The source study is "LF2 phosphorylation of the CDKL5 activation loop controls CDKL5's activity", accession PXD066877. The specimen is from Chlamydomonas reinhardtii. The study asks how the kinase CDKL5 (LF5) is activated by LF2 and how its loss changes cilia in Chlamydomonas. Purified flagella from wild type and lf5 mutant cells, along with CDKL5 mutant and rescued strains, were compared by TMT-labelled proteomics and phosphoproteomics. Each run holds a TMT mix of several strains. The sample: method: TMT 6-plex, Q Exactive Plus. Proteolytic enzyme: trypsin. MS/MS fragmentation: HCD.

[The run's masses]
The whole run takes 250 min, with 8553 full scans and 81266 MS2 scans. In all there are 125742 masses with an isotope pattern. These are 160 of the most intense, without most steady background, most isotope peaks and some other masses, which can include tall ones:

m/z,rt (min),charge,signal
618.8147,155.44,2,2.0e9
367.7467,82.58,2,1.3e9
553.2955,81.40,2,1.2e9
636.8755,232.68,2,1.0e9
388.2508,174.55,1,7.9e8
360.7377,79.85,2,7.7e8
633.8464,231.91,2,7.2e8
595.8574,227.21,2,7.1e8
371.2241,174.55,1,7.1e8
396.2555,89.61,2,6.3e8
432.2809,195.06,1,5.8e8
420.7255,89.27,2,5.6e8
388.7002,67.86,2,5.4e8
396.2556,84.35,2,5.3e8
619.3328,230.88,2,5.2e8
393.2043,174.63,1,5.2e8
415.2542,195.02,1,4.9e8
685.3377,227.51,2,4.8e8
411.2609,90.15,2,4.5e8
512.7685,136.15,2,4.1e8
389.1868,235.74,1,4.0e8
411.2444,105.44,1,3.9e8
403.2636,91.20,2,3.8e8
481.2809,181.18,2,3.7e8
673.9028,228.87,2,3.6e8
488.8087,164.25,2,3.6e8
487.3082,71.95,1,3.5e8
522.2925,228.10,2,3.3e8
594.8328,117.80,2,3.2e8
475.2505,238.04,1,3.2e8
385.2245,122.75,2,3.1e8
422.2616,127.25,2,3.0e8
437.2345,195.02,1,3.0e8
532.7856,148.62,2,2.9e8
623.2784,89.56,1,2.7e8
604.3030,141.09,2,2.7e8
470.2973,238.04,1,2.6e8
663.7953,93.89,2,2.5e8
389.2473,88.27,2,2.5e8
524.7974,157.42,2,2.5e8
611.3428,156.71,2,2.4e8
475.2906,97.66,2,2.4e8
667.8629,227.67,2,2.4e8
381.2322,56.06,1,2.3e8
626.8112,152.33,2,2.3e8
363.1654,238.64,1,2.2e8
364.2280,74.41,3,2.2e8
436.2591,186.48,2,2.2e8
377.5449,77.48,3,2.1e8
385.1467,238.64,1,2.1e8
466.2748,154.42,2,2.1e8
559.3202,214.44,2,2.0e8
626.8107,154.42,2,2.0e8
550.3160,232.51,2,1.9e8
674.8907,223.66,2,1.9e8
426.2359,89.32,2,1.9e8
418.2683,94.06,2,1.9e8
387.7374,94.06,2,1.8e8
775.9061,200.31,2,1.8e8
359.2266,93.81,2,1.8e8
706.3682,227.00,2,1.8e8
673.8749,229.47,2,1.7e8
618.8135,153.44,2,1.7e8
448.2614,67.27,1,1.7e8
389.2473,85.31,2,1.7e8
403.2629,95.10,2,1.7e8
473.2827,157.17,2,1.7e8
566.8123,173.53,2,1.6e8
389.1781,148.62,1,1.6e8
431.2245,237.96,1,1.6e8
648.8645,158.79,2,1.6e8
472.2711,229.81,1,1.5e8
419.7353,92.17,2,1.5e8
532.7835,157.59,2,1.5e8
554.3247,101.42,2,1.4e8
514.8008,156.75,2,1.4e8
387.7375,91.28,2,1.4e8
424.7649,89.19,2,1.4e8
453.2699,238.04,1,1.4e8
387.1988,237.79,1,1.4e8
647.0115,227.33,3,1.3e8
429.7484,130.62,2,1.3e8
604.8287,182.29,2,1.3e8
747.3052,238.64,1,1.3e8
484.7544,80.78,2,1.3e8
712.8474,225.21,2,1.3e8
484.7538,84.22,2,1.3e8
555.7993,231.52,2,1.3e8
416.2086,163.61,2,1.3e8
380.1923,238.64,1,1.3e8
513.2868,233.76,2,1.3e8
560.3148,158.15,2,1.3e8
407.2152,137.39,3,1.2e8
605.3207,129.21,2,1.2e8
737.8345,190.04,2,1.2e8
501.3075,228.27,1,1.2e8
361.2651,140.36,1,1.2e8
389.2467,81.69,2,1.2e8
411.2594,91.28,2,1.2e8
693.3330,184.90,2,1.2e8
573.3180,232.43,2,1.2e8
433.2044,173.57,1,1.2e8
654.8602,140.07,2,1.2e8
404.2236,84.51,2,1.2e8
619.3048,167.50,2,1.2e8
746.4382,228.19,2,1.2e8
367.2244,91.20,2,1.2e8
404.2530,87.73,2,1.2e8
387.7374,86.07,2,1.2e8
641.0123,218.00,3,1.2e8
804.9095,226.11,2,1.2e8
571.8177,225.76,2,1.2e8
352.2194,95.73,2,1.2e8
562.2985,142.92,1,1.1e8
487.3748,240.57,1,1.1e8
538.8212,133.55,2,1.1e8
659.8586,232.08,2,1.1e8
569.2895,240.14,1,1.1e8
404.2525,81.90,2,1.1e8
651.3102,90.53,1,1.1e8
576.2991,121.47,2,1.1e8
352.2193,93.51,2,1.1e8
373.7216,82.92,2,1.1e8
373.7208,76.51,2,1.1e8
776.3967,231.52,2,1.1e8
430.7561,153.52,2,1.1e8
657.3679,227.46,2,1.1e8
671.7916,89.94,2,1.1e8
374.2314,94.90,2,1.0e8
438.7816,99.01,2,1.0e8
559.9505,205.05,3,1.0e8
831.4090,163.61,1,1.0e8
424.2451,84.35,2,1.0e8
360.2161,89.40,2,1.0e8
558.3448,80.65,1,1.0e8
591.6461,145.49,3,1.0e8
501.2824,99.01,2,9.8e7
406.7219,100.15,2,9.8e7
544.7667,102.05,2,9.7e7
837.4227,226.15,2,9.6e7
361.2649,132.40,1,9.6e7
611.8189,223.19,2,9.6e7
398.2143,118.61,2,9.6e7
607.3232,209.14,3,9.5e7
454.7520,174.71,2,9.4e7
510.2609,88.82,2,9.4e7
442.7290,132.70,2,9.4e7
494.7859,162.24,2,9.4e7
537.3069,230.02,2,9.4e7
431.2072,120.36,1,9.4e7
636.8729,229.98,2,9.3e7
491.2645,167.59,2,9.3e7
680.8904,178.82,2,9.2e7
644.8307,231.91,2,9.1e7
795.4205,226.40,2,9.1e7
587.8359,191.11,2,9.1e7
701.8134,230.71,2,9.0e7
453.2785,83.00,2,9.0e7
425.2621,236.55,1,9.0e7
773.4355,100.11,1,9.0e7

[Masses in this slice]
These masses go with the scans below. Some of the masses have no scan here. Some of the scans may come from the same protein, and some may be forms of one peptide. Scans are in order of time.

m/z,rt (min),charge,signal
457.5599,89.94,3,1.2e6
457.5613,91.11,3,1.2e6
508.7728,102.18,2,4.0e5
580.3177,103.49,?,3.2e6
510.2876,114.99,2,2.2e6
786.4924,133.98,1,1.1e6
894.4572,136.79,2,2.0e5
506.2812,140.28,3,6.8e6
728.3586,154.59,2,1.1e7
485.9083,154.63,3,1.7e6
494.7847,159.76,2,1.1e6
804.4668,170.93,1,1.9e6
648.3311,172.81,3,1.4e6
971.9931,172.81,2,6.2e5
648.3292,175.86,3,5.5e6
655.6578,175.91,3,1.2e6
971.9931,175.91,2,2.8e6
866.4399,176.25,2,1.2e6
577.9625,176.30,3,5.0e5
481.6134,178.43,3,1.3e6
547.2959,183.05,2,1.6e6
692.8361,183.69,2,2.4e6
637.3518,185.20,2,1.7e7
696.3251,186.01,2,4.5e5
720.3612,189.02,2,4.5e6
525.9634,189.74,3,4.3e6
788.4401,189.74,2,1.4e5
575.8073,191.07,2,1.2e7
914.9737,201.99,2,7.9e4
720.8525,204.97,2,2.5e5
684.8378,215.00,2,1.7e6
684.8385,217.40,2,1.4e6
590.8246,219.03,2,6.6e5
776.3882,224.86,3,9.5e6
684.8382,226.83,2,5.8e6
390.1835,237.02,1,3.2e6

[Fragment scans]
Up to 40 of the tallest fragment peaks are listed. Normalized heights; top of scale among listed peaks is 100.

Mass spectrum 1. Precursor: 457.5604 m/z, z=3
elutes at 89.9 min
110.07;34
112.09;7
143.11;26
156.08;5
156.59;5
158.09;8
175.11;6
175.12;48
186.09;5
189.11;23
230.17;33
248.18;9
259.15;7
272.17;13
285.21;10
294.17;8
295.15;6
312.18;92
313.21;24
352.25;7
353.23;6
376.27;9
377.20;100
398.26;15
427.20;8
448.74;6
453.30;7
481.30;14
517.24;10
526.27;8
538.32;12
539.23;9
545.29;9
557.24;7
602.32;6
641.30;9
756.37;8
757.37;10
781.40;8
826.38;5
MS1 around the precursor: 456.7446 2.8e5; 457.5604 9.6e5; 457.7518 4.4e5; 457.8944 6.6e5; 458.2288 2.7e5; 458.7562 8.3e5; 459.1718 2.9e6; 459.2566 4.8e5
Assignment: [+229.1629]-M[+15.9949]PAGQDVDHR
Estimated probability: 0.99
Peak assignments:
377.20	b1
312.18	y2
175.12	y1
110.07	imm(H)
230.17	tag ion
481.30	b3-CH4SO
538.32	b4-CH4SO
545.29	b3
641.30	y5
158.09	y1-NH3
294.17	y2-H2O
427.20	y3
781.40	b6-CH4SO
526.27	y4
112.09	imm(R-NH3)
602.32	b4
295.15	y2-NH3
186.09	internal GQ
156.59	y2²⁺
826.38	y7

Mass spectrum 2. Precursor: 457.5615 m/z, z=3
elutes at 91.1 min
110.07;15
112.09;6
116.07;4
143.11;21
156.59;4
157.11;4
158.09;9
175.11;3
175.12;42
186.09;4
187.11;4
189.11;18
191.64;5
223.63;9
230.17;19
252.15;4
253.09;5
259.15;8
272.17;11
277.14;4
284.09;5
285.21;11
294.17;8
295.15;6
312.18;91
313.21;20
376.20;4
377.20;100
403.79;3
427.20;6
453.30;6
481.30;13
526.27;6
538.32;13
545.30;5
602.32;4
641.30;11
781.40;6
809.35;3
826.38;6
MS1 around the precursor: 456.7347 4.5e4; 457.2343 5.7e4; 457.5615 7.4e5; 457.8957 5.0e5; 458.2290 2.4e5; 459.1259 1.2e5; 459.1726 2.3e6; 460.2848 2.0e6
Same precursor as scan 1. Shared peaks include that scan's b4, y1, y2, y2²⁺, y3, y4, y5 and y7.
Assignment: [+229.1629]-M[+15.9949]PAGQDVDHR
Estimated probability: 0.99
Peak assignments:
377.20	b1
312.18	y2
175.12	y1
230.17	tag ion
110.07	imm(H)
481.30	b3-CH4SO
538.32	b4-CH4SO
641.30	y5
158.09	y1-NH3
294.17	y2-H2O
826.38	y7
781.40	b6-CH4SO
112.09	imm(R-NH3)
526.27	y4
295.15	y2-NH3
427.20	y3
545.30	b3
253.09	internal DH
156.59	y2²⁺
602.32	b4
186.09	internal GQ
157.11	y1-H2O
809.35	y7-NH3

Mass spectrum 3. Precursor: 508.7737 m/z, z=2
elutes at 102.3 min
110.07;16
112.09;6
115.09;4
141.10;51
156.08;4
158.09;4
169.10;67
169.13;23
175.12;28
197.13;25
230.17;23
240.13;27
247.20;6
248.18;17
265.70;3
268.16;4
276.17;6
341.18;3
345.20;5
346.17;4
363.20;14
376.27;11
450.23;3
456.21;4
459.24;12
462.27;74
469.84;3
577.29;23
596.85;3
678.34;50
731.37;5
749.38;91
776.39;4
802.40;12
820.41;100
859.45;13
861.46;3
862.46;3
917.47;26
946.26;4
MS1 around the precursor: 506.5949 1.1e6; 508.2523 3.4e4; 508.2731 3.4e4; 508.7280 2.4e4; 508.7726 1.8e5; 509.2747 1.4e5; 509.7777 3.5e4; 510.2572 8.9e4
Assignment: VPAATDVSTR
Estimated probability: 0.99
Peak assignments:
820.41	y8
749.38	y7
462.27	y4
169.10	internal PA
141.10	internal PA-CO
678.34	y6
175.12	y1
240.13	internal PAA
917.47	y9
197.13	b2
577.29	y5
169.13	a2
363.20	y3
459.24	y9²⁺
802.40	y8-H2O
276.17	y2
112.09	imm(R-NH3)
731.37	y7-H2O
158.09	y1-NH3
268.16	b3
456.21	internal PAATD
346.17	y3-NH3
341.18	internal PAAT
450.23	y9-H2O²⁺

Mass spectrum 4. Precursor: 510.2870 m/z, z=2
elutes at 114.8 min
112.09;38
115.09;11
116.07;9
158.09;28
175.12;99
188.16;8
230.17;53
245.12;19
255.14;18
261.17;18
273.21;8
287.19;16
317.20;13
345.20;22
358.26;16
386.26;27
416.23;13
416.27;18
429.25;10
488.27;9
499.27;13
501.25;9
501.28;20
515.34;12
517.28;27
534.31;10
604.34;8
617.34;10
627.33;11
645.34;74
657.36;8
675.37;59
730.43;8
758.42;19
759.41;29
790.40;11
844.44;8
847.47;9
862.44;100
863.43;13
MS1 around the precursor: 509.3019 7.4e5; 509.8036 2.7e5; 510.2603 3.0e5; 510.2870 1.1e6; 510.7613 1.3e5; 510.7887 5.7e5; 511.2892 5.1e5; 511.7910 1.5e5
Assignment: [+229.1629]-DATQISR
Estimated probability: 0.99
Peak assignments:
175.12	y1
645.34	b4
675.37	y6
230.17	tag ion
112.09	imm(R-NH3)
158.09	y1-NH3
517.28	b3
345.20	b1
501.28	parent-H2O²⁺
245.12	y2-NH3
758.42	b5
416.23	b2
499.27	b3-H2O
317.20	a1
627.33	b4-H2O
617.34	a4
657.36	y6-H2O
604.34	y5
730.43	a5

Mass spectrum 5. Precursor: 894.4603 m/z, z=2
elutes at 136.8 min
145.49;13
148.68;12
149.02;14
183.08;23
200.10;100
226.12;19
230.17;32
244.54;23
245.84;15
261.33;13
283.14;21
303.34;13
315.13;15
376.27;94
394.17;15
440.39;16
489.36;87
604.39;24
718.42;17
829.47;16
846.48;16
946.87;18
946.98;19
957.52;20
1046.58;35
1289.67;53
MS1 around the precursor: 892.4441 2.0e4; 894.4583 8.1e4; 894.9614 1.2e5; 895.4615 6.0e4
Assignment: unidentified

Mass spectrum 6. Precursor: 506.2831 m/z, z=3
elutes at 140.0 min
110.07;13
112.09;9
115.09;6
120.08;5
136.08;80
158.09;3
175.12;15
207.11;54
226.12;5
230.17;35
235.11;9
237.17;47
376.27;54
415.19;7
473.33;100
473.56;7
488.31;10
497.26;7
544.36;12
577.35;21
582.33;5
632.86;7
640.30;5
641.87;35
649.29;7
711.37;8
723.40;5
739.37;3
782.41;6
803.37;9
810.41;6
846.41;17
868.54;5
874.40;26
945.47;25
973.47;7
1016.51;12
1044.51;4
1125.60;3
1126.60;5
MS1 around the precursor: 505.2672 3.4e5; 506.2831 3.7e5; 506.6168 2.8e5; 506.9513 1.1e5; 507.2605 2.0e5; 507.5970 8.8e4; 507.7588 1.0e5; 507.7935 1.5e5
Assignment: unidentified

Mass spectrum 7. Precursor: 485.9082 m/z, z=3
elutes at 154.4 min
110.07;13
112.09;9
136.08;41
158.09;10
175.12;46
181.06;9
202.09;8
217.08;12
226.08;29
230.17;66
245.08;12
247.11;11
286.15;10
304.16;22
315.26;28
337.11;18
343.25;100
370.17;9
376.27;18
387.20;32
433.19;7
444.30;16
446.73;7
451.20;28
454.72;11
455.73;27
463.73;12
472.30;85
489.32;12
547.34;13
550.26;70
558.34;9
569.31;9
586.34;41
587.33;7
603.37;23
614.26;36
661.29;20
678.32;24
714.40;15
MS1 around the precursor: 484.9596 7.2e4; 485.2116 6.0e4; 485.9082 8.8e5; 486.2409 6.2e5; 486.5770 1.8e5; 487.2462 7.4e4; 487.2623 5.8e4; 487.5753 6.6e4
Assignment: [+229.1629]-IENQQYM[+15.9949]ER
Estimated probability: 0.99
Peak assignments:
343.25	b1
472.30	b2
550.26	y4-CH4SO
230.17	tag ion
175.12	y1
586.34	b3
136.08	imm(Y)
614.26	y4
387.20	y3-CH4SO
315.26	a1
451.20	y3
678.32	y5-CH4SO
304.16	y2
444.30	a2
714.40	b4
158.09	y1-NH3
286.15	y2-H2O
558.34	a3
569.31	b3-NH3
112.09	imm(R-NH3)
433.19	y3-H2O

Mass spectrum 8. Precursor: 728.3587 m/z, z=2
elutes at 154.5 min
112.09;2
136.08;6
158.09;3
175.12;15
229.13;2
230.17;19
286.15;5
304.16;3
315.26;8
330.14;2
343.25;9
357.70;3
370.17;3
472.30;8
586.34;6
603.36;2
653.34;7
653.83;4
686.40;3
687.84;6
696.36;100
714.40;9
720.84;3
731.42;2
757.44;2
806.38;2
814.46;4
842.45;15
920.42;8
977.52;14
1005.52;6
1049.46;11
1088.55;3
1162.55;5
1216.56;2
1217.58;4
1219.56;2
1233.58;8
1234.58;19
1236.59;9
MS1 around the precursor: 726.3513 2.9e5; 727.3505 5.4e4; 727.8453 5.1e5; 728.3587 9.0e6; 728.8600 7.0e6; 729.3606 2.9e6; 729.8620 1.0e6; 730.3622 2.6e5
The same neutral mass as scan 7, in a different charge state and at about the same time. The peaks in common include scan 7's b1, b2, b3, b4, y1 and y2.
Assignment: [+229.1629]-IENQQYM[+15.9949]ER
Estimated probability: 0.99
Peak assignments:
696.36	parent-CH4SO²⁺
230.17	tag ion
175.12	y1
842.45	b5
977.52	a6
1049.46	y8-CH4SO
343.25	b1
714.40	b4
472.30	b2
315.26	a1
920.42	y7-CH4SO
136.08	imm(Y)
586.34	b3
1005.52	b6
286.15	y2-H2O
814.46	a5
686.40	a4
1088.55	b7-CH4SO
304.16	y2
158.09	y1-NH3
806.38	y6-CH4SO
112.09	imm(R-NH3)

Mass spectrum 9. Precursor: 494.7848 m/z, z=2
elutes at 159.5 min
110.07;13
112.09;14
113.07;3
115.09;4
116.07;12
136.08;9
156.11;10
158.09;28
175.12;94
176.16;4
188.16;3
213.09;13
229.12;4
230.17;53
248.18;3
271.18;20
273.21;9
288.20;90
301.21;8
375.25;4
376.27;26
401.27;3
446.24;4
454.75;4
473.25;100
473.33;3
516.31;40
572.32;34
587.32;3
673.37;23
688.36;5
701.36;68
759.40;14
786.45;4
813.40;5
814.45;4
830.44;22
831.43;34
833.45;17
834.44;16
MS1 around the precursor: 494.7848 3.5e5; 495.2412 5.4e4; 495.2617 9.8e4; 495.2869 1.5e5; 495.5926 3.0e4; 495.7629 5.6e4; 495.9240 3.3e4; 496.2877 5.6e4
Assignment: [+229.1629]-AGDVELR
Estimated probability: 0.60
Alternative assignments: something else [0.40]
Peak assignments:
473.25	b3
175.12	y1
288.20	y2
701.36	b5
230.17	tag ion
516.31	y4
572.32	b4
158.09	y1-NH3
673.37	a5
271.18	y2-NH3
112.09	imm(R-NH3)
273.21	a1
301.21	b1
688.36	y6
814.45	b6
229.12	internal VE
786.45	a6

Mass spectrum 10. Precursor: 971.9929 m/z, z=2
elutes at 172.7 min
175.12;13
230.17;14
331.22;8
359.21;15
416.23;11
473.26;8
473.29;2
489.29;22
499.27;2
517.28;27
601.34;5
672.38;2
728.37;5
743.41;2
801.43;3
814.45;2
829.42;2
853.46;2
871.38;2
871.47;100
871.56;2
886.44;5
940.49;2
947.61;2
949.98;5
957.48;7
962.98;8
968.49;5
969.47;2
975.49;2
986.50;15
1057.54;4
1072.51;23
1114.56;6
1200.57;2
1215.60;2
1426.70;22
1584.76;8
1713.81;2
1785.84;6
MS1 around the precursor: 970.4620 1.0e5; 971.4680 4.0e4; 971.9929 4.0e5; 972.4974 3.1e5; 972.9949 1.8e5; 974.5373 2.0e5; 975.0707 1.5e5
Assignment: [+229.1629]-EGTPNTGADGAAAGGGALAR
Estimated probability: 0.99
Peak assignments:
871.47	y11
517.28	b3
1072.51	b9
1426.70	y17
489.29	a3
986.50	y12
359.21	b1
230.17	tag ion
175.12	y1
416.23	b2
962.98	parent-H2O²⁺
331.22	a1
957.48	b8
1114.56	y14
601.34	y7
728.37	b5
886.44	b7
968.49	y12-H2O
1057.54	y13
801.43	a6
1215.60	y15
499.27	b3-H2O
829.42	b6
1200.57	b11
743.41	y9
672.38	y8
969.47	y12-NH3
814.45	y10

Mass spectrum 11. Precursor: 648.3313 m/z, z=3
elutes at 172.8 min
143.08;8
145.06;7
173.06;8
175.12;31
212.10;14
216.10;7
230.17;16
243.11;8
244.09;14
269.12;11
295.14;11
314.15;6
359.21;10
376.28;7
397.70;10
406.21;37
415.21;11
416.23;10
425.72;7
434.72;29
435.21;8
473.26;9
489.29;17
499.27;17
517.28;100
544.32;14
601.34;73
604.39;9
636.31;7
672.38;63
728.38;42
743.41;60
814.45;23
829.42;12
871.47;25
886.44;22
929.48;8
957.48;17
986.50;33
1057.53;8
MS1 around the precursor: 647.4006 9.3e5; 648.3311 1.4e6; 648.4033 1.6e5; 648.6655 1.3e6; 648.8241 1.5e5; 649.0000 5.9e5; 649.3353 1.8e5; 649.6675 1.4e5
The same neutral mass as scan 10, in a different charge state and at about the same time. Recurring here: that scan's y1, y7, y8, y9, y10, y11, y12 and y13.
Assignment: [+229.1629]-EGTPNTGADGAAAGGGALAR
Estimated probability: 0.99
Peak assignments:
517.28	b3
601.34	y7
672.38	y8
743.41	y9
728.38	b5
986.50	y12
175.12	y1
871.47	y11
814.45	y10
886.44	b7
499.27	b3-H2O
489.29	a3
957.48	b8
230.17	tag ion
212.10	internal PN
244.09	internal GAD
544.32	y6
829.42	b6
416.23	b2
359.21	b1
173.06	internal DG
243.11	internal AGGG
929.48	a8
143.08	internal AA
1057.53	y13
145.06	internal DG-CO
216.10	internal NT

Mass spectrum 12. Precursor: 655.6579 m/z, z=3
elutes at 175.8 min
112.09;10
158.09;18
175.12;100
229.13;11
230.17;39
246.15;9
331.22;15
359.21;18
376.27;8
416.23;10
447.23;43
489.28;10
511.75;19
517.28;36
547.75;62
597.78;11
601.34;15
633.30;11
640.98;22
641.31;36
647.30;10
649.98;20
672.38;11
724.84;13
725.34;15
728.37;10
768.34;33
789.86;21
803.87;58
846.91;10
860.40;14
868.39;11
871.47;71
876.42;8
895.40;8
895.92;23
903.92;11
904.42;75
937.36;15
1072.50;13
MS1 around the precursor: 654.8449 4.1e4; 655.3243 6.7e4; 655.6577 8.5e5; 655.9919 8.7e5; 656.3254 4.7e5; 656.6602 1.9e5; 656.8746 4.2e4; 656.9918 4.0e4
Assignment: [+229.1629]-EGTPNTGADGAAAGGGALAR plus a sodium ion in place of a proton (+21.982 Da), site not determined
Estimated probability: 0.40
Alternative assignments: something else [0.60]
Peak assignments:
175.12	y1
871.47	y11
803.87	y19²⁺
230.17	tag ion
517.28	b3
649.98	parent-NH3³⁺
359.21	b1
158.09	y1-NH3
725.34	y17²⁺ iso1
331.22	a1
601.34	y7
724.84	y17²⁺
229.13	y2-NH3
672.38	y8
416.23	b2
728.37	b5
489.28	a3
112.09	imm(R-NH3)
246.15	y2

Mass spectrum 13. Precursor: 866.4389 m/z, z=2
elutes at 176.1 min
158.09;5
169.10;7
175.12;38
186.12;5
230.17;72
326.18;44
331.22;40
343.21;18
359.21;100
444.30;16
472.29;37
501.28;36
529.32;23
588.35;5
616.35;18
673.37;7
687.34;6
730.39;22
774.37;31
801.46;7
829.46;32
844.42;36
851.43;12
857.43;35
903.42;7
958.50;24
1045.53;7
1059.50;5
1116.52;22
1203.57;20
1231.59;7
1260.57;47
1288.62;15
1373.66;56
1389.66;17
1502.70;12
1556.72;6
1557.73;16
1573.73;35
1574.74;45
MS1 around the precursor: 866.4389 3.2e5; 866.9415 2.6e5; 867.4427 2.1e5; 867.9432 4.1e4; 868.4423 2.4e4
Assignment: [+229.1629]-ELGSGGVESGEGTPAR
Estimated probability: 0.99
Peak assignments:
359.21	b1
230.17	tag ion
1373.66	y15
1260.57	y14
326.18	y3-NH3
331.22	a1
175.12	y1
472.29	b2
501.28	y5
857.43	parent-H2O²⁺
829.46	b7
774.37	y8
958.50	b8
529.32	b3
1116.52	y12
730.39	b6
1203.57	y13
616.35	b4
343.21	y3
1389.66	b13
444.30	a2
1288.62	b12
673.37	b5
1231.59	b11
903.42	y9
801.46	a7
169.10	internal PA
1045.53	b9
687.34	y7
1059.50	y11
158.09	y1-NH3
588.35	a4

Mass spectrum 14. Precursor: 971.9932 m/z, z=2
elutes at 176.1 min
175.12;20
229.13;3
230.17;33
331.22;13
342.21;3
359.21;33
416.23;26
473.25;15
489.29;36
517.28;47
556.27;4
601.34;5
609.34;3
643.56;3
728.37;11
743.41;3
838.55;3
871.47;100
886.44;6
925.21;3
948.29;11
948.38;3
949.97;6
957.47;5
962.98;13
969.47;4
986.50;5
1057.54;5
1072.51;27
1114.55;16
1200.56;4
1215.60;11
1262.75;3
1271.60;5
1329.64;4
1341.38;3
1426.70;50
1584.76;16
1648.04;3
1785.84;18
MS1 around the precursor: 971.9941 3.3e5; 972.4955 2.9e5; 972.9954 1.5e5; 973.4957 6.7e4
The same neutral mass as scan 11, in a different charge state, but 3 min later. The peaks in common include that scan's b7, b8, y1, y7, y9, y11, y12 and y13.
Assignment: [+229.1629]-EGTPNTGADGAAAGGGALAR
Estimated probability: 0.99
Peak assignments:
871.47	y11
1426.70	y17
517.28	b3
489.29	a3
359.21	b1
230.17	tag ion
1072.51	b9
416.23	b2
175.12	y1
1114.55	y14
962.98	parent-H2O²⁺
331.22	a1
728.37	b5
1215.60	y15
886.44	b7
986.50	y12
1271.60	b12
1057.54	y13
601.34	y7
957.47	b8
1329.64	y16
969.47	y12-NH3
1200.56	b11
229.13	y2-NH3
743.41	y9
342.21	y3-NH3

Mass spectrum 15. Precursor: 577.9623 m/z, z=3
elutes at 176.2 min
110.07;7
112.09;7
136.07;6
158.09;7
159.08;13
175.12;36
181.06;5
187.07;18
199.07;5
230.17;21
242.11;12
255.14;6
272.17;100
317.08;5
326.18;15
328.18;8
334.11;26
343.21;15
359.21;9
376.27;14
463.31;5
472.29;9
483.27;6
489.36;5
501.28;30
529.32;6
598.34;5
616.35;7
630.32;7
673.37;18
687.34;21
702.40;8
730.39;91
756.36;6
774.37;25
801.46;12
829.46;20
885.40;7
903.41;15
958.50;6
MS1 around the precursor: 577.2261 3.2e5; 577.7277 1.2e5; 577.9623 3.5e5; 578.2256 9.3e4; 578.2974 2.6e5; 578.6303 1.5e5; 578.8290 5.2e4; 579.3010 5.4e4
The same neutral mass as scan 13, at another charge and at about the same time. The peaks in common include scan 13's b7, b8, y1, y3, y5, y7, y8 and y9.
Assignment: [+229.1629]-ELGSGGVESGEGTPAR
Estimated probability: 0.99
Peak assignments:
730.39	b6
175.12	y1
501.28	y5
774.37	y8
230.17	tag ion
687.34	y7
829.46	b7
187.07	internal GE
673.37	b5
326.18	y3-NH3
343.21	y3
903.41	y9
159.08	internal GT
801.46	a7
472.29	b2
359.21	b1
702.40	a6
616.35	b4
885.40	y9-H2O
112.09	imm(R-NH3)
630.32	y6
158.09	y1-NH3
529.32	b3
483.27	y5-H2O
756.36	y8-H2O
958.50	b8
598.34	b4-H2O

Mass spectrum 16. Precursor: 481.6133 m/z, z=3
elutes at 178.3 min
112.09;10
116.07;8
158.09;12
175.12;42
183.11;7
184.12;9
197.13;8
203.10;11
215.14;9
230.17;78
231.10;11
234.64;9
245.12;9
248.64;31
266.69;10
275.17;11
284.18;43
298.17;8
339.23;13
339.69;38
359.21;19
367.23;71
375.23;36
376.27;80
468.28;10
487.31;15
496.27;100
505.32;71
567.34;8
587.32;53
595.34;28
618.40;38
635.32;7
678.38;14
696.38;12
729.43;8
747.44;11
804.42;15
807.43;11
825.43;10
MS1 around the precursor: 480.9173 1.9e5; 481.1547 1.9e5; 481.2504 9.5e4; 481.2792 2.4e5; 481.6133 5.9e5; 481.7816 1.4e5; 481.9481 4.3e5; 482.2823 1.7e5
Assignment: [+229.1629]-HEVTELEK[+229.1629]
Estimated probability: 0.99
Peak assignments:
496.27	b2
376.27	y1
230.17	tag ion
505.32	y2
367.23	b1
618.40	y3
339.69	b4-H2O²⁺
248.64	b2²⁺
595.34	b3
487.31	y2-H2O
678.38	b4-H2O
339.23	a1
696.38	b4
747.44	y4
203.10	internal TE-CO
231.10	internal TE
468.28	a2
825.43	b5
184.12	b1²⁺
298.17	b3²⁺
567.34	a3
729.43	y4-H2O

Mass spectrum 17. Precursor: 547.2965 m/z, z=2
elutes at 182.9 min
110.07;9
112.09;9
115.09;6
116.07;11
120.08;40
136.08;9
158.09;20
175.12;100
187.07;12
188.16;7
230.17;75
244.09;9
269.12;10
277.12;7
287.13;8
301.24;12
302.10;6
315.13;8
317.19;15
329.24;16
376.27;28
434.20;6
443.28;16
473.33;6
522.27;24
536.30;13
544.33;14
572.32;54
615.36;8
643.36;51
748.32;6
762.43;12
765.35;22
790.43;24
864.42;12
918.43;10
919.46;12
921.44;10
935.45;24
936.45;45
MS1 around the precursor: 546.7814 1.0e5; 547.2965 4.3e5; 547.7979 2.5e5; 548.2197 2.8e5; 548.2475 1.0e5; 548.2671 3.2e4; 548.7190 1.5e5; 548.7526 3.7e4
Assignment: [+229.1629]-VNEAFER
Estimated probability: 0.99
Peak assignments:
175.12	y1
230.17	tag ion
572.32	b3
643.36	b4
120.08	imm(F)
790.43	b5
522.27	y4
765.35	y6
158.09	y1-NH3
443.28	b2
329.24	b1
544.33	a3
762.43	a5
301.24	a1
919.46	b6
244.09	internal NE
112.09	imm(R-NH3)
315.13	internal NEA
287.13	y2-NH3
615.36	a4
277.12	internal FE
434.20	y3-NH3
748.32	y6-NH3

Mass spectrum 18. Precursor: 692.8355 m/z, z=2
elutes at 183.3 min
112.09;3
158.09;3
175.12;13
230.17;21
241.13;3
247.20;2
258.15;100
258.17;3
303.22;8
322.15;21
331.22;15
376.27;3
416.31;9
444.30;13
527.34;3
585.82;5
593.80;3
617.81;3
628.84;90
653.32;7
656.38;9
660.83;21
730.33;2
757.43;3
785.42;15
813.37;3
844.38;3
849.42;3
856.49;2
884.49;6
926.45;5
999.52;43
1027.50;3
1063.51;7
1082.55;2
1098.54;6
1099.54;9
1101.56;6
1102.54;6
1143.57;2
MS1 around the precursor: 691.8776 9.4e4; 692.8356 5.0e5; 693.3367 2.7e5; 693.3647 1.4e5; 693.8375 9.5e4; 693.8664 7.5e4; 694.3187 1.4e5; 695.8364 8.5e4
Assignment: [+229.1629]-TLM[+15.9949]EEVDM[+15.9949]R
Estimated probability: 0.99
Peak assignments:
258.15	y2-CH4SO
999.52	b7-CH4SO
230.17	tag ion
660.83	parent-CH4SO²⁺
322.15	y2
331.22	b1
785.42	b5-CH4SO
175.12	y1
444.30	b2
416.31	a2
656.38	b4-CH4SO
303.22	a1
1063.51	b7
884.49	b6-CH4SO
112.09	imm(R-NH3)
849.42	b5
158.09	y1-NH3
527.34	b3-CH4SO
730.33	y6-CH4SO

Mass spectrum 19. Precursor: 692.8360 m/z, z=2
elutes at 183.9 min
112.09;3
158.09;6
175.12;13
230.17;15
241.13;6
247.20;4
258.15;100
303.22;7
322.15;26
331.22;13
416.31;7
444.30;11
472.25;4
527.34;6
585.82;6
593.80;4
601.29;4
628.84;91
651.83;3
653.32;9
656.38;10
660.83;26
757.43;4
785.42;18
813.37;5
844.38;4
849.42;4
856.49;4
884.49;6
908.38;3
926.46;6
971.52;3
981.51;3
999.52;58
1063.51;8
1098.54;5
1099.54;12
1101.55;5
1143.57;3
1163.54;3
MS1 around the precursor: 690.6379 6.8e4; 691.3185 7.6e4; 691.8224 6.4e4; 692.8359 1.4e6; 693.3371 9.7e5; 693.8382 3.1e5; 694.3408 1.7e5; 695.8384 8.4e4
The same precursor as scan 18. Recurring here: scan 18's b1, b2, b5, b7, y1 and y2.
Assignment: [+229.1629]-TLM[+15.9949]EEVDM[+15.9949]R
Estimated probability: 0.99
Peak assignments:
258.15	y2-CH4SO
999.52	b7-CH4SO
322.15	y2
660.83	parent-CH4SO²⁺
785.42	b5-CH4SO
230.17	tag ion
175.12	y1
331.22	b1
444.30	b2
656.38	b4-CH4SO
1063.51	b7
303.22	a1
416.31	a2
884.49	b6-CH4SO
527.34	b3-CH4SO
158.09	y1-NH3
849.42	b5
601.29	y5-CH4SO
472.25	y4-CH4SO
112.09	imm(R-NH3)

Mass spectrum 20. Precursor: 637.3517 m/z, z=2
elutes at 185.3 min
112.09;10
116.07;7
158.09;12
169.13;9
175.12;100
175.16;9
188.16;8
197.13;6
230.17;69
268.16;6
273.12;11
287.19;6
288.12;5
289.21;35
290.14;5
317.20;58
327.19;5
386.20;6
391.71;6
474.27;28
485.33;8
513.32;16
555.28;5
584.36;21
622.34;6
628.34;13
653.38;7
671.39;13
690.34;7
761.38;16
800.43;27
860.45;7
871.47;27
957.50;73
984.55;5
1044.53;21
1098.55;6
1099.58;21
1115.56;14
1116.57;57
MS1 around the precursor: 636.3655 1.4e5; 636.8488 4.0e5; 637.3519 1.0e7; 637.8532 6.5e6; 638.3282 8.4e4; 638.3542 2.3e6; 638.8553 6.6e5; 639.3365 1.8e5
Assignment: [+229.1629]-SPVASEALDR
Estimated probability: 0.99
Peak assignments:
175.12	y1
957.50	y9
230.17	tag ion
317.20	b1
289.21	a1
474.27	y4
800.43	b6
871.47	b7
1099.58	b9
584.36	b4
513.32	b3
761.38	y7
628.34	parent-H2O²⁺
671.39	b5
158.09	y1-NH3
273.12	y2-NH3
112.09	imm(R-NH3)
169.13	internal PV-CO
485.33	a3
653.38	b5-H2O
690.34	y6
860.45	y8
386.20	y3-NH3
197.13	internal PV
268.16	internal PVA
984.55	b8
288.12	internal ASE
290.14	y2
555.28	internal PVASEA

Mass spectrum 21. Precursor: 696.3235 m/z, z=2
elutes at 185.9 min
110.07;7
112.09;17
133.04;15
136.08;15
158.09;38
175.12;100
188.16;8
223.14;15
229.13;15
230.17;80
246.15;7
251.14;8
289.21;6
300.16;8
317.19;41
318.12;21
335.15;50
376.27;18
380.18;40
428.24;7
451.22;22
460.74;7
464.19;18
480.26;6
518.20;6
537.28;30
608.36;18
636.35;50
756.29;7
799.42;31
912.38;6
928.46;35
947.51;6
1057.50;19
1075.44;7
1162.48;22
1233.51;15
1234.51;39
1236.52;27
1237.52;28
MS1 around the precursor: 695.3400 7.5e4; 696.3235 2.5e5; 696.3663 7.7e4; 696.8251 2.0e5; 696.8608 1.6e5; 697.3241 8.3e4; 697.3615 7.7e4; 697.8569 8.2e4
Assignment: [+229.1629]-SYGVYEEC[+57.0215]R
Estimated probability: 0.99
Peak assignments:
175.12	y1
230.17	tag ion
335.15	y2
636.35	b4
158.09	y1-NH3
928.46	b6
799.42	b5
537.28	b3
318.12	y2-NH3
1057.50	b7
608.36	a4
464.19	y3
112.09	imm(R-NH3)
136.08	imm(Y)
133.04	imm(C(cam))
756.29	y5
1075.44	y8
912.38	y7
480.26	b2
289.21	a1

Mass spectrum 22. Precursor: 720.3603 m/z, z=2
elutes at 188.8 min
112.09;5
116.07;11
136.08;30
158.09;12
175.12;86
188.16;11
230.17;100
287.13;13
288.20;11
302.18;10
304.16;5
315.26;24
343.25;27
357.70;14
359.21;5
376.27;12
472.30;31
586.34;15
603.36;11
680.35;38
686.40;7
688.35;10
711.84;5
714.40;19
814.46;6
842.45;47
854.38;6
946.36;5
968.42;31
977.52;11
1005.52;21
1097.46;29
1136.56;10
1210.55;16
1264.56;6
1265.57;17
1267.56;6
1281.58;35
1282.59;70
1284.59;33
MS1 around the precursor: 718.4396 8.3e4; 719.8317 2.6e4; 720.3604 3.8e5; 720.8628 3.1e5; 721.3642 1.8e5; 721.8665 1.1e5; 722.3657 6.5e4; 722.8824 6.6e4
Compared with scan 7, this peptide measures about 16.00 Da lighter. Shared peaks include that scan's b1, b2, b3, b4, y1 and y2.
Assignment: [+229.1629]-IENQQYMER
Estimated probability: 0.99
Peak assignments:
230.17	tag ion
175.12	y1
842.45	b5
472.30	b2
968.42	y7
136.08	imm(Y)
1097.46	y8
343.25	b1
315.26	a1
1005.52	b6
714.40	b4
586.34	b3
287.13	y2-NH3
158.09	y1-NH3
977.52	a6
1136.56	b7
686.40	a4
814.46	a5
854.38	y6
711.84	parent-NH3²⁺
304.16	y2
112.09	imm(R-NH3)

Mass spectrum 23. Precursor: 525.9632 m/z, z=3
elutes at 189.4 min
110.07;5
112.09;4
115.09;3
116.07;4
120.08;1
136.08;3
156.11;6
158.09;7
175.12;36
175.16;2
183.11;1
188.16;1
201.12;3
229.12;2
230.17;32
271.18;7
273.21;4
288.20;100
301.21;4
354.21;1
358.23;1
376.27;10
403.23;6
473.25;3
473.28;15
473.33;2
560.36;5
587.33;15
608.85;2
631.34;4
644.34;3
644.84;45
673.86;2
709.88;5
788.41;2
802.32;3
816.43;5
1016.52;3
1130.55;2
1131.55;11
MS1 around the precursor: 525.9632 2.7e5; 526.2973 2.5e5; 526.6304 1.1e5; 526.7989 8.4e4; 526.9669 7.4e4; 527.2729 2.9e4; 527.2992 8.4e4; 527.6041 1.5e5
Assignment: [+229.1629]-AGDK[+229.1629]DIDDIR
Estimated probability: 0.99
Peak assignments:
288.20	y2
644.84	b8²⁺
175.12	y1
230.17	tag ion
473.28	b5²⁺
587.33	b7²⁺
158.09	y1-NH3
271.18	y2-NH3
403.23	y3
631.34	y5
112.09	imm(R-NH3)
273.21	a1
301.21	b1
201.12	internal DI-CO
229.12	internal DI
358.23	b2

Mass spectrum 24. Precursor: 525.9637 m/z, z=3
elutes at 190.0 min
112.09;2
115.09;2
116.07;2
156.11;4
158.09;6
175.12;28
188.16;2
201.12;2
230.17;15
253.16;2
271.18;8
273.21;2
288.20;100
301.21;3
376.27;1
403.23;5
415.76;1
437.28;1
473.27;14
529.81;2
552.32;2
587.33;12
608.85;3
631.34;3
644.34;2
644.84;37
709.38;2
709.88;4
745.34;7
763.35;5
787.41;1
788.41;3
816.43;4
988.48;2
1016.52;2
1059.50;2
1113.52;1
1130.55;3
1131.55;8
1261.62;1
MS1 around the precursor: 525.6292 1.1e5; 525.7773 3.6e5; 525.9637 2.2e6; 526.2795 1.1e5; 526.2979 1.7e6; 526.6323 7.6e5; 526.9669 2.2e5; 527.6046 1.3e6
Same precursor as scan 23. The peaks in common include scan 23's b1, b5²⁺, b7²⁺, b8²⁺, y1, y2, y3 and y5.
Assignment: [+229.1629]-AGDK[+229.1629]DIDDIR
Estimated probability: 0.99
Peak assignments:
288.20	y2
644.84	b8²⁺
175.12	y1
230.17	tag ion
473.27	b5²⁺
587.33	b7²⁺
271.18	y2-NH3
158.09	y1-NH3
403.23	y3
631.34	y5
301.21	b1
273.21	a1
112.09	imm(R-NH3)
529.81	b6²⁺
552.32	y7²⁺
415.76	b4²⁺

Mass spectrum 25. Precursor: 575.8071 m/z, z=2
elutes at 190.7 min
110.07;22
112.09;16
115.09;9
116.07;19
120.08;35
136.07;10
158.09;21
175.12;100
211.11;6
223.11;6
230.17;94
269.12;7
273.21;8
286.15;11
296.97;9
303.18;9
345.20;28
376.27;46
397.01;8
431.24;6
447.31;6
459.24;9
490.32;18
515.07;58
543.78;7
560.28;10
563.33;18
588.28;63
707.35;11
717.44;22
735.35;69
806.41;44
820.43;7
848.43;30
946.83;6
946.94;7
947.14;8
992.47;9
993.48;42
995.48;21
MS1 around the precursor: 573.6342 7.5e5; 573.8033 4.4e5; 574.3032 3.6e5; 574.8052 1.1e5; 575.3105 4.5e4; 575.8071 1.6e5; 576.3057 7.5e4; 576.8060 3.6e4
Assignment: [+229.1629]-DNEFLQR
Estimated probability: 0.98
Peak assignments:
175.12	y1
230.17	tag ion
735.35	b4
588.28	b3
806.41	y6
120.08	imm(F)
848.43	b5
345.20	b1
158.09	y1-NH3
563.33	y4
112.09	imm(R-NH3)
707.35	a4
286.15	y2-NH3
560.28	a3
459.24	b2
303.18	y2
431.24	a2

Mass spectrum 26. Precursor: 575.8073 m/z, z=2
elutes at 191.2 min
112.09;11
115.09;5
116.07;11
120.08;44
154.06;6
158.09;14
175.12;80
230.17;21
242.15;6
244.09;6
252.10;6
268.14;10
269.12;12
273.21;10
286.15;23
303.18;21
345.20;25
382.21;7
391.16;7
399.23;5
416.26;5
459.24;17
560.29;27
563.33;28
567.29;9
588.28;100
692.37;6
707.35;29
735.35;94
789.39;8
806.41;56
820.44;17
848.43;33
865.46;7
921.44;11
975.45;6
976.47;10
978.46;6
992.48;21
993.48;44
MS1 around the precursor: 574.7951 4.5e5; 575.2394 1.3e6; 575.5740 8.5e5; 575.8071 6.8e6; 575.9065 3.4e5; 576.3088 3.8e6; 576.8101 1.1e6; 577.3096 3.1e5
The same precursor as scan 25. The peaks in common include scan 25's b2, b3, b4, b5, y1, y2, y4 and y6.
Assignment: [+229.1629]-DNEFLQR
Estimated probability: 0.99
Peak assignments:
588.28	b3
735.35	b4
175.12	y1
806.41	y6
120.08	imm(F)
848.43	b5
707.35	a4
563.33	y4
560.29	a3
345.20	b1
286.15	y2-NH3
303.18	y2
230.17	tag ion
459.24	b2
820.44	a5
158.09	y1-NH3
112.09	imm(R-NH3)
567.29	parent-NH3²⁺
789.39	y6-NH3
391.16	internal NEF
692.37	y5
244.09	internal NE
242.15	internal LQ
399.23	y3-NH3
416.26	y3

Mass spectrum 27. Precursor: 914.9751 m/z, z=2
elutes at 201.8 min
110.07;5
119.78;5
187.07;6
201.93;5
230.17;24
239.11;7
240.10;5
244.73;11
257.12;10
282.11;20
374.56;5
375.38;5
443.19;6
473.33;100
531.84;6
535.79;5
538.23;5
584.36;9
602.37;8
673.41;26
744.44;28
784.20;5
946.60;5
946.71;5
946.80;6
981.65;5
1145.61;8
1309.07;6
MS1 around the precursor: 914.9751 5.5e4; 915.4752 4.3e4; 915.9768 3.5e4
Assignment: unknown

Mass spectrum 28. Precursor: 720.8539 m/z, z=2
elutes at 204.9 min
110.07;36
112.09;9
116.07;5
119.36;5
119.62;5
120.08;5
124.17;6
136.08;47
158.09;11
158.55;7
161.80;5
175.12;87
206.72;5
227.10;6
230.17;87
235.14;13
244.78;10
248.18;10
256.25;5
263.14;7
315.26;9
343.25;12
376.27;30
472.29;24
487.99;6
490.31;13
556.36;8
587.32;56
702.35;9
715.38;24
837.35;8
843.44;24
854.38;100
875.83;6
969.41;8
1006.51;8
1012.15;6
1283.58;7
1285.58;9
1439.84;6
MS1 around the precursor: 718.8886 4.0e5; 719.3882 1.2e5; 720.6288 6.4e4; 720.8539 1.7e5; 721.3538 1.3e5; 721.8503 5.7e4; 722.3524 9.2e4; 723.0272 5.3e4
Against scan 22, the neutral mass is about 0.99 Da heavier. Shared peaks include that scan's b1, b2, y1 and y6. Shifted by that mass: that scan's b3 to 587.32, b4 to 715.38, b5 to 843.44, b6 to 1006.51, y7 to 969.41.
Assignment: [+229.1629]-IEN[+0.9840]QQYMER
Estimated probability: 0.99
Peak assignments:
854.38	y6
175.12	y1
230.17	tag ion
587.32	b3
136.08	imm(Y)
715.38	b4
843.44	b5
472.29	b2
343.25	b1
158.09	y1-NH3
315.26	a1
112.09	imm(R-NH3)
837.35	y6-NH3
1006.51	b6
969.41	y7

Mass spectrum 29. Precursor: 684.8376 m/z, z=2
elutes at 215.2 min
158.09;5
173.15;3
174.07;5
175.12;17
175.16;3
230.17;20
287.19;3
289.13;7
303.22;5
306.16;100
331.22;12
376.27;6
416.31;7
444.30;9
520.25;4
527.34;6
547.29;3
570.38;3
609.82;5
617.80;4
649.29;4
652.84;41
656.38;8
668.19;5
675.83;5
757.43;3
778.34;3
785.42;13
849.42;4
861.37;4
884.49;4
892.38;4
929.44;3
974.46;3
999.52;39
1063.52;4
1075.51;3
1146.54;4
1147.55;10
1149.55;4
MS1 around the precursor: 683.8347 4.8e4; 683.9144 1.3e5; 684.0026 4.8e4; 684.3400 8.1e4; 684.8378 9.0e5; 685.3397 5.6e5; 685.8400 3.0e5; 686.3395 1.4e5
Relative to scan 18, this peptide measures about 16.00 Da lighter. Shared peaks include scan 18's b1, b2, b5, b7 and y1. Moved by the same mass: that scan's y2 to 306.16.
Assignment: [+229.1629]-TLM[+15.9949]EEVDMR
Estimated probability: 0.99
Peak assignments:
306.16	y2
652.84	parent-CH4SO²⁺
999.52	b7-CH4SO
230.17	tag ion
175.12	y1
785.42	b5-CH4SO
331.22	b1
444.30	b2
656.38	b4-CH4SO
289.13	y2-NH3
416.31	a2
527.34	b3-CH4SO
158.09	y1-NH3
675.83	parent-H2O²⁺
303.22	a1
649.29	y5
1063.52	b7
861.37	y7-CH4SO
849.42	b5
884.49	b6-CH4SO
520.25	y4
778.34	y6
974.46	y8-CH4SO

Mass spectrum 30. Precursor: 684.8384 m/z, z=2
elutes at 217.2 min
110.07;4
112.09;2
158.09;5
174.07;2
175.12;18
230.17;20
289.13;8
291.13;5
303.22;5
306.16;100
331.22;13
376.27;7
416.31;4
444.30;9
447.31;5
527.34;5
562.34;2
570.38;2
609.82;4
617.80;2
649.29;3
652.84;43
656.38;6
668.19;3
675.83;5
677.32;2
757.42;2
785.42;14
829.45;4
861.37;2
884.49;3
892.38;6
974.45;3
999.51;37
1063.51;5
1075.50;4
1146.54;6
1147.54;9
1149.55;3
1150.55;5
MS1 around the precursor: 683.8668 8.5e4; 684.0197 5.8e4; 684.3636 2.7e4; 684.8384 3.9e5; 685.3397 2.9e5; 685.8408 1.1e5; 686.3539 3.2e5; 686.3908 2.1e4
Same precursor as scan 29, but 2 min later. The peaks in common include scan 29's b1, b2, b7, y1, y2 and y5.
Assignment: [+229.1629]-TLM[+15.9949]EEVDMR
Estimated probability: 0.99
Peak assignments:
306.16	y2
652.84	parent-CH4SO²⁺
999.51	b7-CH4SO
230.17	tag ion
175.12	y1
785.42	b5-CH4SO
331.22	b1
444.30	b2
289.13	y2-NH3
656.38	b4-CH4SO
158.09	y1-NH3
303.22	a1
527.34	b3-CH4SO
1063.51	b7
675.83	parent-H2O²⁺
416.31	a2
884.49	b6-CH4SO
974.45	y8-CH4SO
649.29	y5
861.37	y7-CH4SO
112.09	imm(R-NH3)

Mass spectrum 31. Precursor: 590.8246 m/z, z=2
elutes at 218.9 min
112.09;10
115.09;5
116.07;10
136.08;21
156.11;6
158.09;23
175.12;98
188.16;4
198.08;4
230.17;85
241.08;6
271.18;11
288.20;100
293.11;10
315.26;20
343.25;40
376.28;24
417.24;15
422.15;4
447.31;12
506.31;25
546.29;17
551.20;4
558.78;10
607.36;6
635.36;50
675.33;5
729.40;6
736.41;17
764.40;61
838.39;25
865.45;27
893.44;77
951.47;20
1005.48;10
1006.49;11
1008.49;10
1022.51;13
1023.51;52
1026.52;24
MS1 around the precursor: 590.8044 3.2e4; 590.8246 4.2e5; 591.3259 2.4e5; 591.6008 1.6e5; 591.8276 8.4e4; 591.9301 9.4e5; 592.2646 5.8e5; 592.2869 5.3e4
Assignment: [+229.1629]-LYEEEIR
Estimated probability: 0.99
Peak assignments:
288.20	y2
175.12	y1
230.17	tag ion
893.44	b5
764.40	b4
635.36	b3
343.25	b1
865.45	a5
838.39	y6
506.31	b2
158.09	y1-NH3
136.08	imm(Y)
315.26	a1
736.41	a4
546.29	y4
417.24	y3
271.18	y2-NH3
293.11	internal YE
112.09	imm(R-NH3)
607.36	a3
675.33	y5
551.20	internal YEEE
422.15	internal YEE

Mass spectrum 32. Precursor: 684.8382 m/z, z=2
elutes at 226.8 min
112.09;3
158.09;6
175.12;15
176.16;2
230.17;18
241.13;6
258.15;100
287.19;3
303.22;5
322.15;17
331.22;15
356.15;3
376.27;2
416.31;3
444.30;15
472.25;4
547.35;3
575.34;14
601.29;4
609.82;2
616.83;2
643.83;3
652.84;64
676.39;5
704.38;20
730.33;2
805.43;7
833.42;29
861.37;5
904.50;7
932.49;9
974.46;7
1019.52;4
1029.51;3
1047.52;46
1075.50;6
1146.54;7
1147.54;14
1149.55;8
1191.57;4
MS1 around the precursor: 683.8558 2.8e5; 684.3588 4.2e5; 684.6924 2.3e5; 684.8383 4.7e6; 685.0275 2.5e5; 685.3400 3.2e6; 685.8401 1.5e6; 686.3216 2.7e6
The same precursor as scan 30, but 10 min later. A modification may sit on another residue here, which would move the fragments between the two sites. Shared peaks include scan 30's b1, b2 and y1.
Assignment: [+229.1629]-TLMEEVDM[+15.9949]R
Estimated probability: 0.99
Peak assignments:
258.15	y2-CH4SO
652.84	parent-CH4SO²⁺
1047.52	b7
833.42	b5
704.38	b4
230.17	tag ion
322.15	y2
444.30	b2
331.22	b1
175.12	y1
575.34	b3
932.49	b6
805.43	a5
974.46	y8-CH4SO
904.50	a6
158.09	y1-NH3
303.22	a1
861.37	y7-CH4SO
676.39	a4
601.29	y5-CH4SO
1019.52	a7
472.25	y4-CH4SO
416.31	a2
112.09	imm(R-NH3)
1029.51	b7-H2O
547.35	a3
730.33	y6-CH4SO

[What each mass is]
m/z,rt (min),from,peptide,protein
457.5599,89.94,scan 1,[+229.1629]-M[+15.9949]PAGQDVDHR,ARL13
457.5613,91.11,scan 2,[+229.1629]-M[+15.9949]PAGQDVDHR,ARL13
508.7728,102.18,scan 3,VPAATDVSTR,Uncharacterized protein (A8IFZ1)
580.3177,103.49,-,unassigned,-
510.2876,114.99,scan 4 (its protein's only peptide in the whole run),[+229.1629]-DATQISR,Flagellar associated protein (A0A2K3E0C1) (rests on one peptide)
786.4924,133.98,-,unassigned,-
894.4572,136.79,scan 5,unassigned,-
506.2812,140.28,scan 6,unassigned,-
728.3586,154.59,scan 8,[+229.1629]-IENQQYM[+15.9949]ER,Cilia- and flagella-associated protein 263 (A0A2K3CQ22)
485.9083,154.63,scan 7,[+229.1629]-IENQQYM[+15.9949]ER,Cilia- and flagella-associated protein 263 (A0A2K3CQ22)
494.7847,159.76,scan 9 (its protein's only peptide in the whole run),[+229.1629]-AGDVELR (uncertain),"Gfo/Idh/MocA-like oxidoreductase N-terminal domain-containing protein (A0A2K3E697), if the peptide is right (rests on one peptide)"
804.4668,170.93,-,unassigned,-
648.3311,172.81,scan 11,[+229.1629]-EGTPNTGADGAAAGGGALAR,Uncharacterized protein (A8IFZ1)
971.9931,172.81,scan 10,[+229.1629]-EGTPNTGADGAAAGGGALAR,Uncharacterized protein (A8IFZ1)
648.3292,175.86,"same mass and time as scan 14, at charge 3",[+229.1629]-EGTPNTGADGAAAGGGALAR,Uncharacterized protein (A8IFZ1)
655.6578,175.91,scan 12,"[+229.1629]-EGTPNTGADGAAAGGGALAR and a sodium ion in place of a proton (+21.982 Da), position not fixed by the fragments (only a guess)","Uncharacterized protein (A8IFZ1), if the peptide is right"
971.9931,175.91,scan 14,[+229.1629]-EGTPNTGADGAAAGGGALAR,Uncharacterized protein (A8IFZ1)
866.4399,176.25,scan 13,[+229.1629]-ELGSGGVESGEGTPAR,ARL13
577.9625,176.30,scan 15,[+229.1629]-ELGSGGVESGEGTPAR,ARL13
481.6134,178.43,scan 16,[+229.1629]-HEVTELEK[+229.1629],Cilia- and flagella-associated protein 263 (A0A2K3CQ22)
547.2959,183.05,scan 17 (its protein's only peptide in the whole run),[+229.1629]-VNEAFER,Uncharacterized protein (A0A2K3CWI5) (rests on one peptide)
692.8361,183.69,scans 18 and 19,[+229.1629]-TLM[+15.9949]EEVDM[+15.9949]R,Cilia- and flagella-associated protein 263 (A0A2K3CQ22)
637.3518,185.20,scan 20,[+229.1629]-SPVASEALDR,Uncharacterized protein (A8IFZ1)
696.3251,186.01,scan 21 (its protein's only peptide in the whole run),[+229.1629]-SYGVYEEC[+57.0215]R,Ion transport domain-containing protein (A0A2K3DVV6) (rests on one peptide)
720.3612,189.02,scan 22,[+229.1629]-IENQQYMER,Cilia- and flagella-associated protein 263 (A0A2K3CQ22)
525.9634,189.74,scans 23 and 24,[+229.1629]-AGDK[+229.1629]DIDDIR,Cilia- and flagella-associated protein 263 (A0A2K3CQ22)
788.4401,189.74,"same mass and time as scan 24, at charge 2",[+229.1629]-AGDK[+229.1629]DIDDIR,Cilia- and flagella-associated protein 263 (A0A2K3CQ22)
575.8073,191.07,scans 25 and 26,[+229.1629]-DNEFLQR,Cilia- and flagella-associated protein 263 (A0A2K3CQ22)
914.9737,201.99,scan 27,unassigned,-
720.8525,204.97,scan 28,[+229.1629]-IEN[+0.9840]QQYMER,Cilia- and flagella-associated protein 263 (A0A2K3CQ22)
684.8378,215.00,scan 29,[+229.1629]-TLM[+15.9949]EEVDMR,Cilia- and flagella-associated protein 263 (A0A2K3CQ22)
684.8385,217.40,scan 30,[+229.1629]-TLM[+15.9949]EEVDMR,Cilia- and flagella-associated protein 263 (A0A2K3CQ22)
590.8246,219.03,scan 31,[+229.1629]-LYEEEIR,-
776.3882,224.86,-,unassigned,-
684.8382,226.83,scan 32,[+229.1629]-TLMEEVDM[+15.9949]R,Cilia- and flagella-associated protein 263 (A0A2K3CQ22)
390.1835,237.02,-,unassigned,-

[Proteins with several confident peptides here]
- Scans 1, 2, 13 and 15: 2 peptides of ADP-ribosylation factor-like protein 13B (ARL13, A8INQ0). These scans cover residues 163-172 and 465-480 of its 527 residues.
- Scans 3, 10, 11, 14 and 20: 3 peptides of Uncharacterized protein (CHLRE_03g161550v5, A8IFZ1). These scans cover residues 762-781, 991-1000 and 1093-1102 of its 1122 residues. Scan 12 may belong here too.
- Scans 7, 8, 16, 18, 19, 22, 23, 24, 25, 26, 28, 29, 30 and 32: 5 peptides of Cilia- and flagella-associated protein 263 (CHLRE_17g717150v5, A0A2K3CQ22). These scans cover residues 31-37, 127-145, 233-241 and 335-342 of its 409 residues.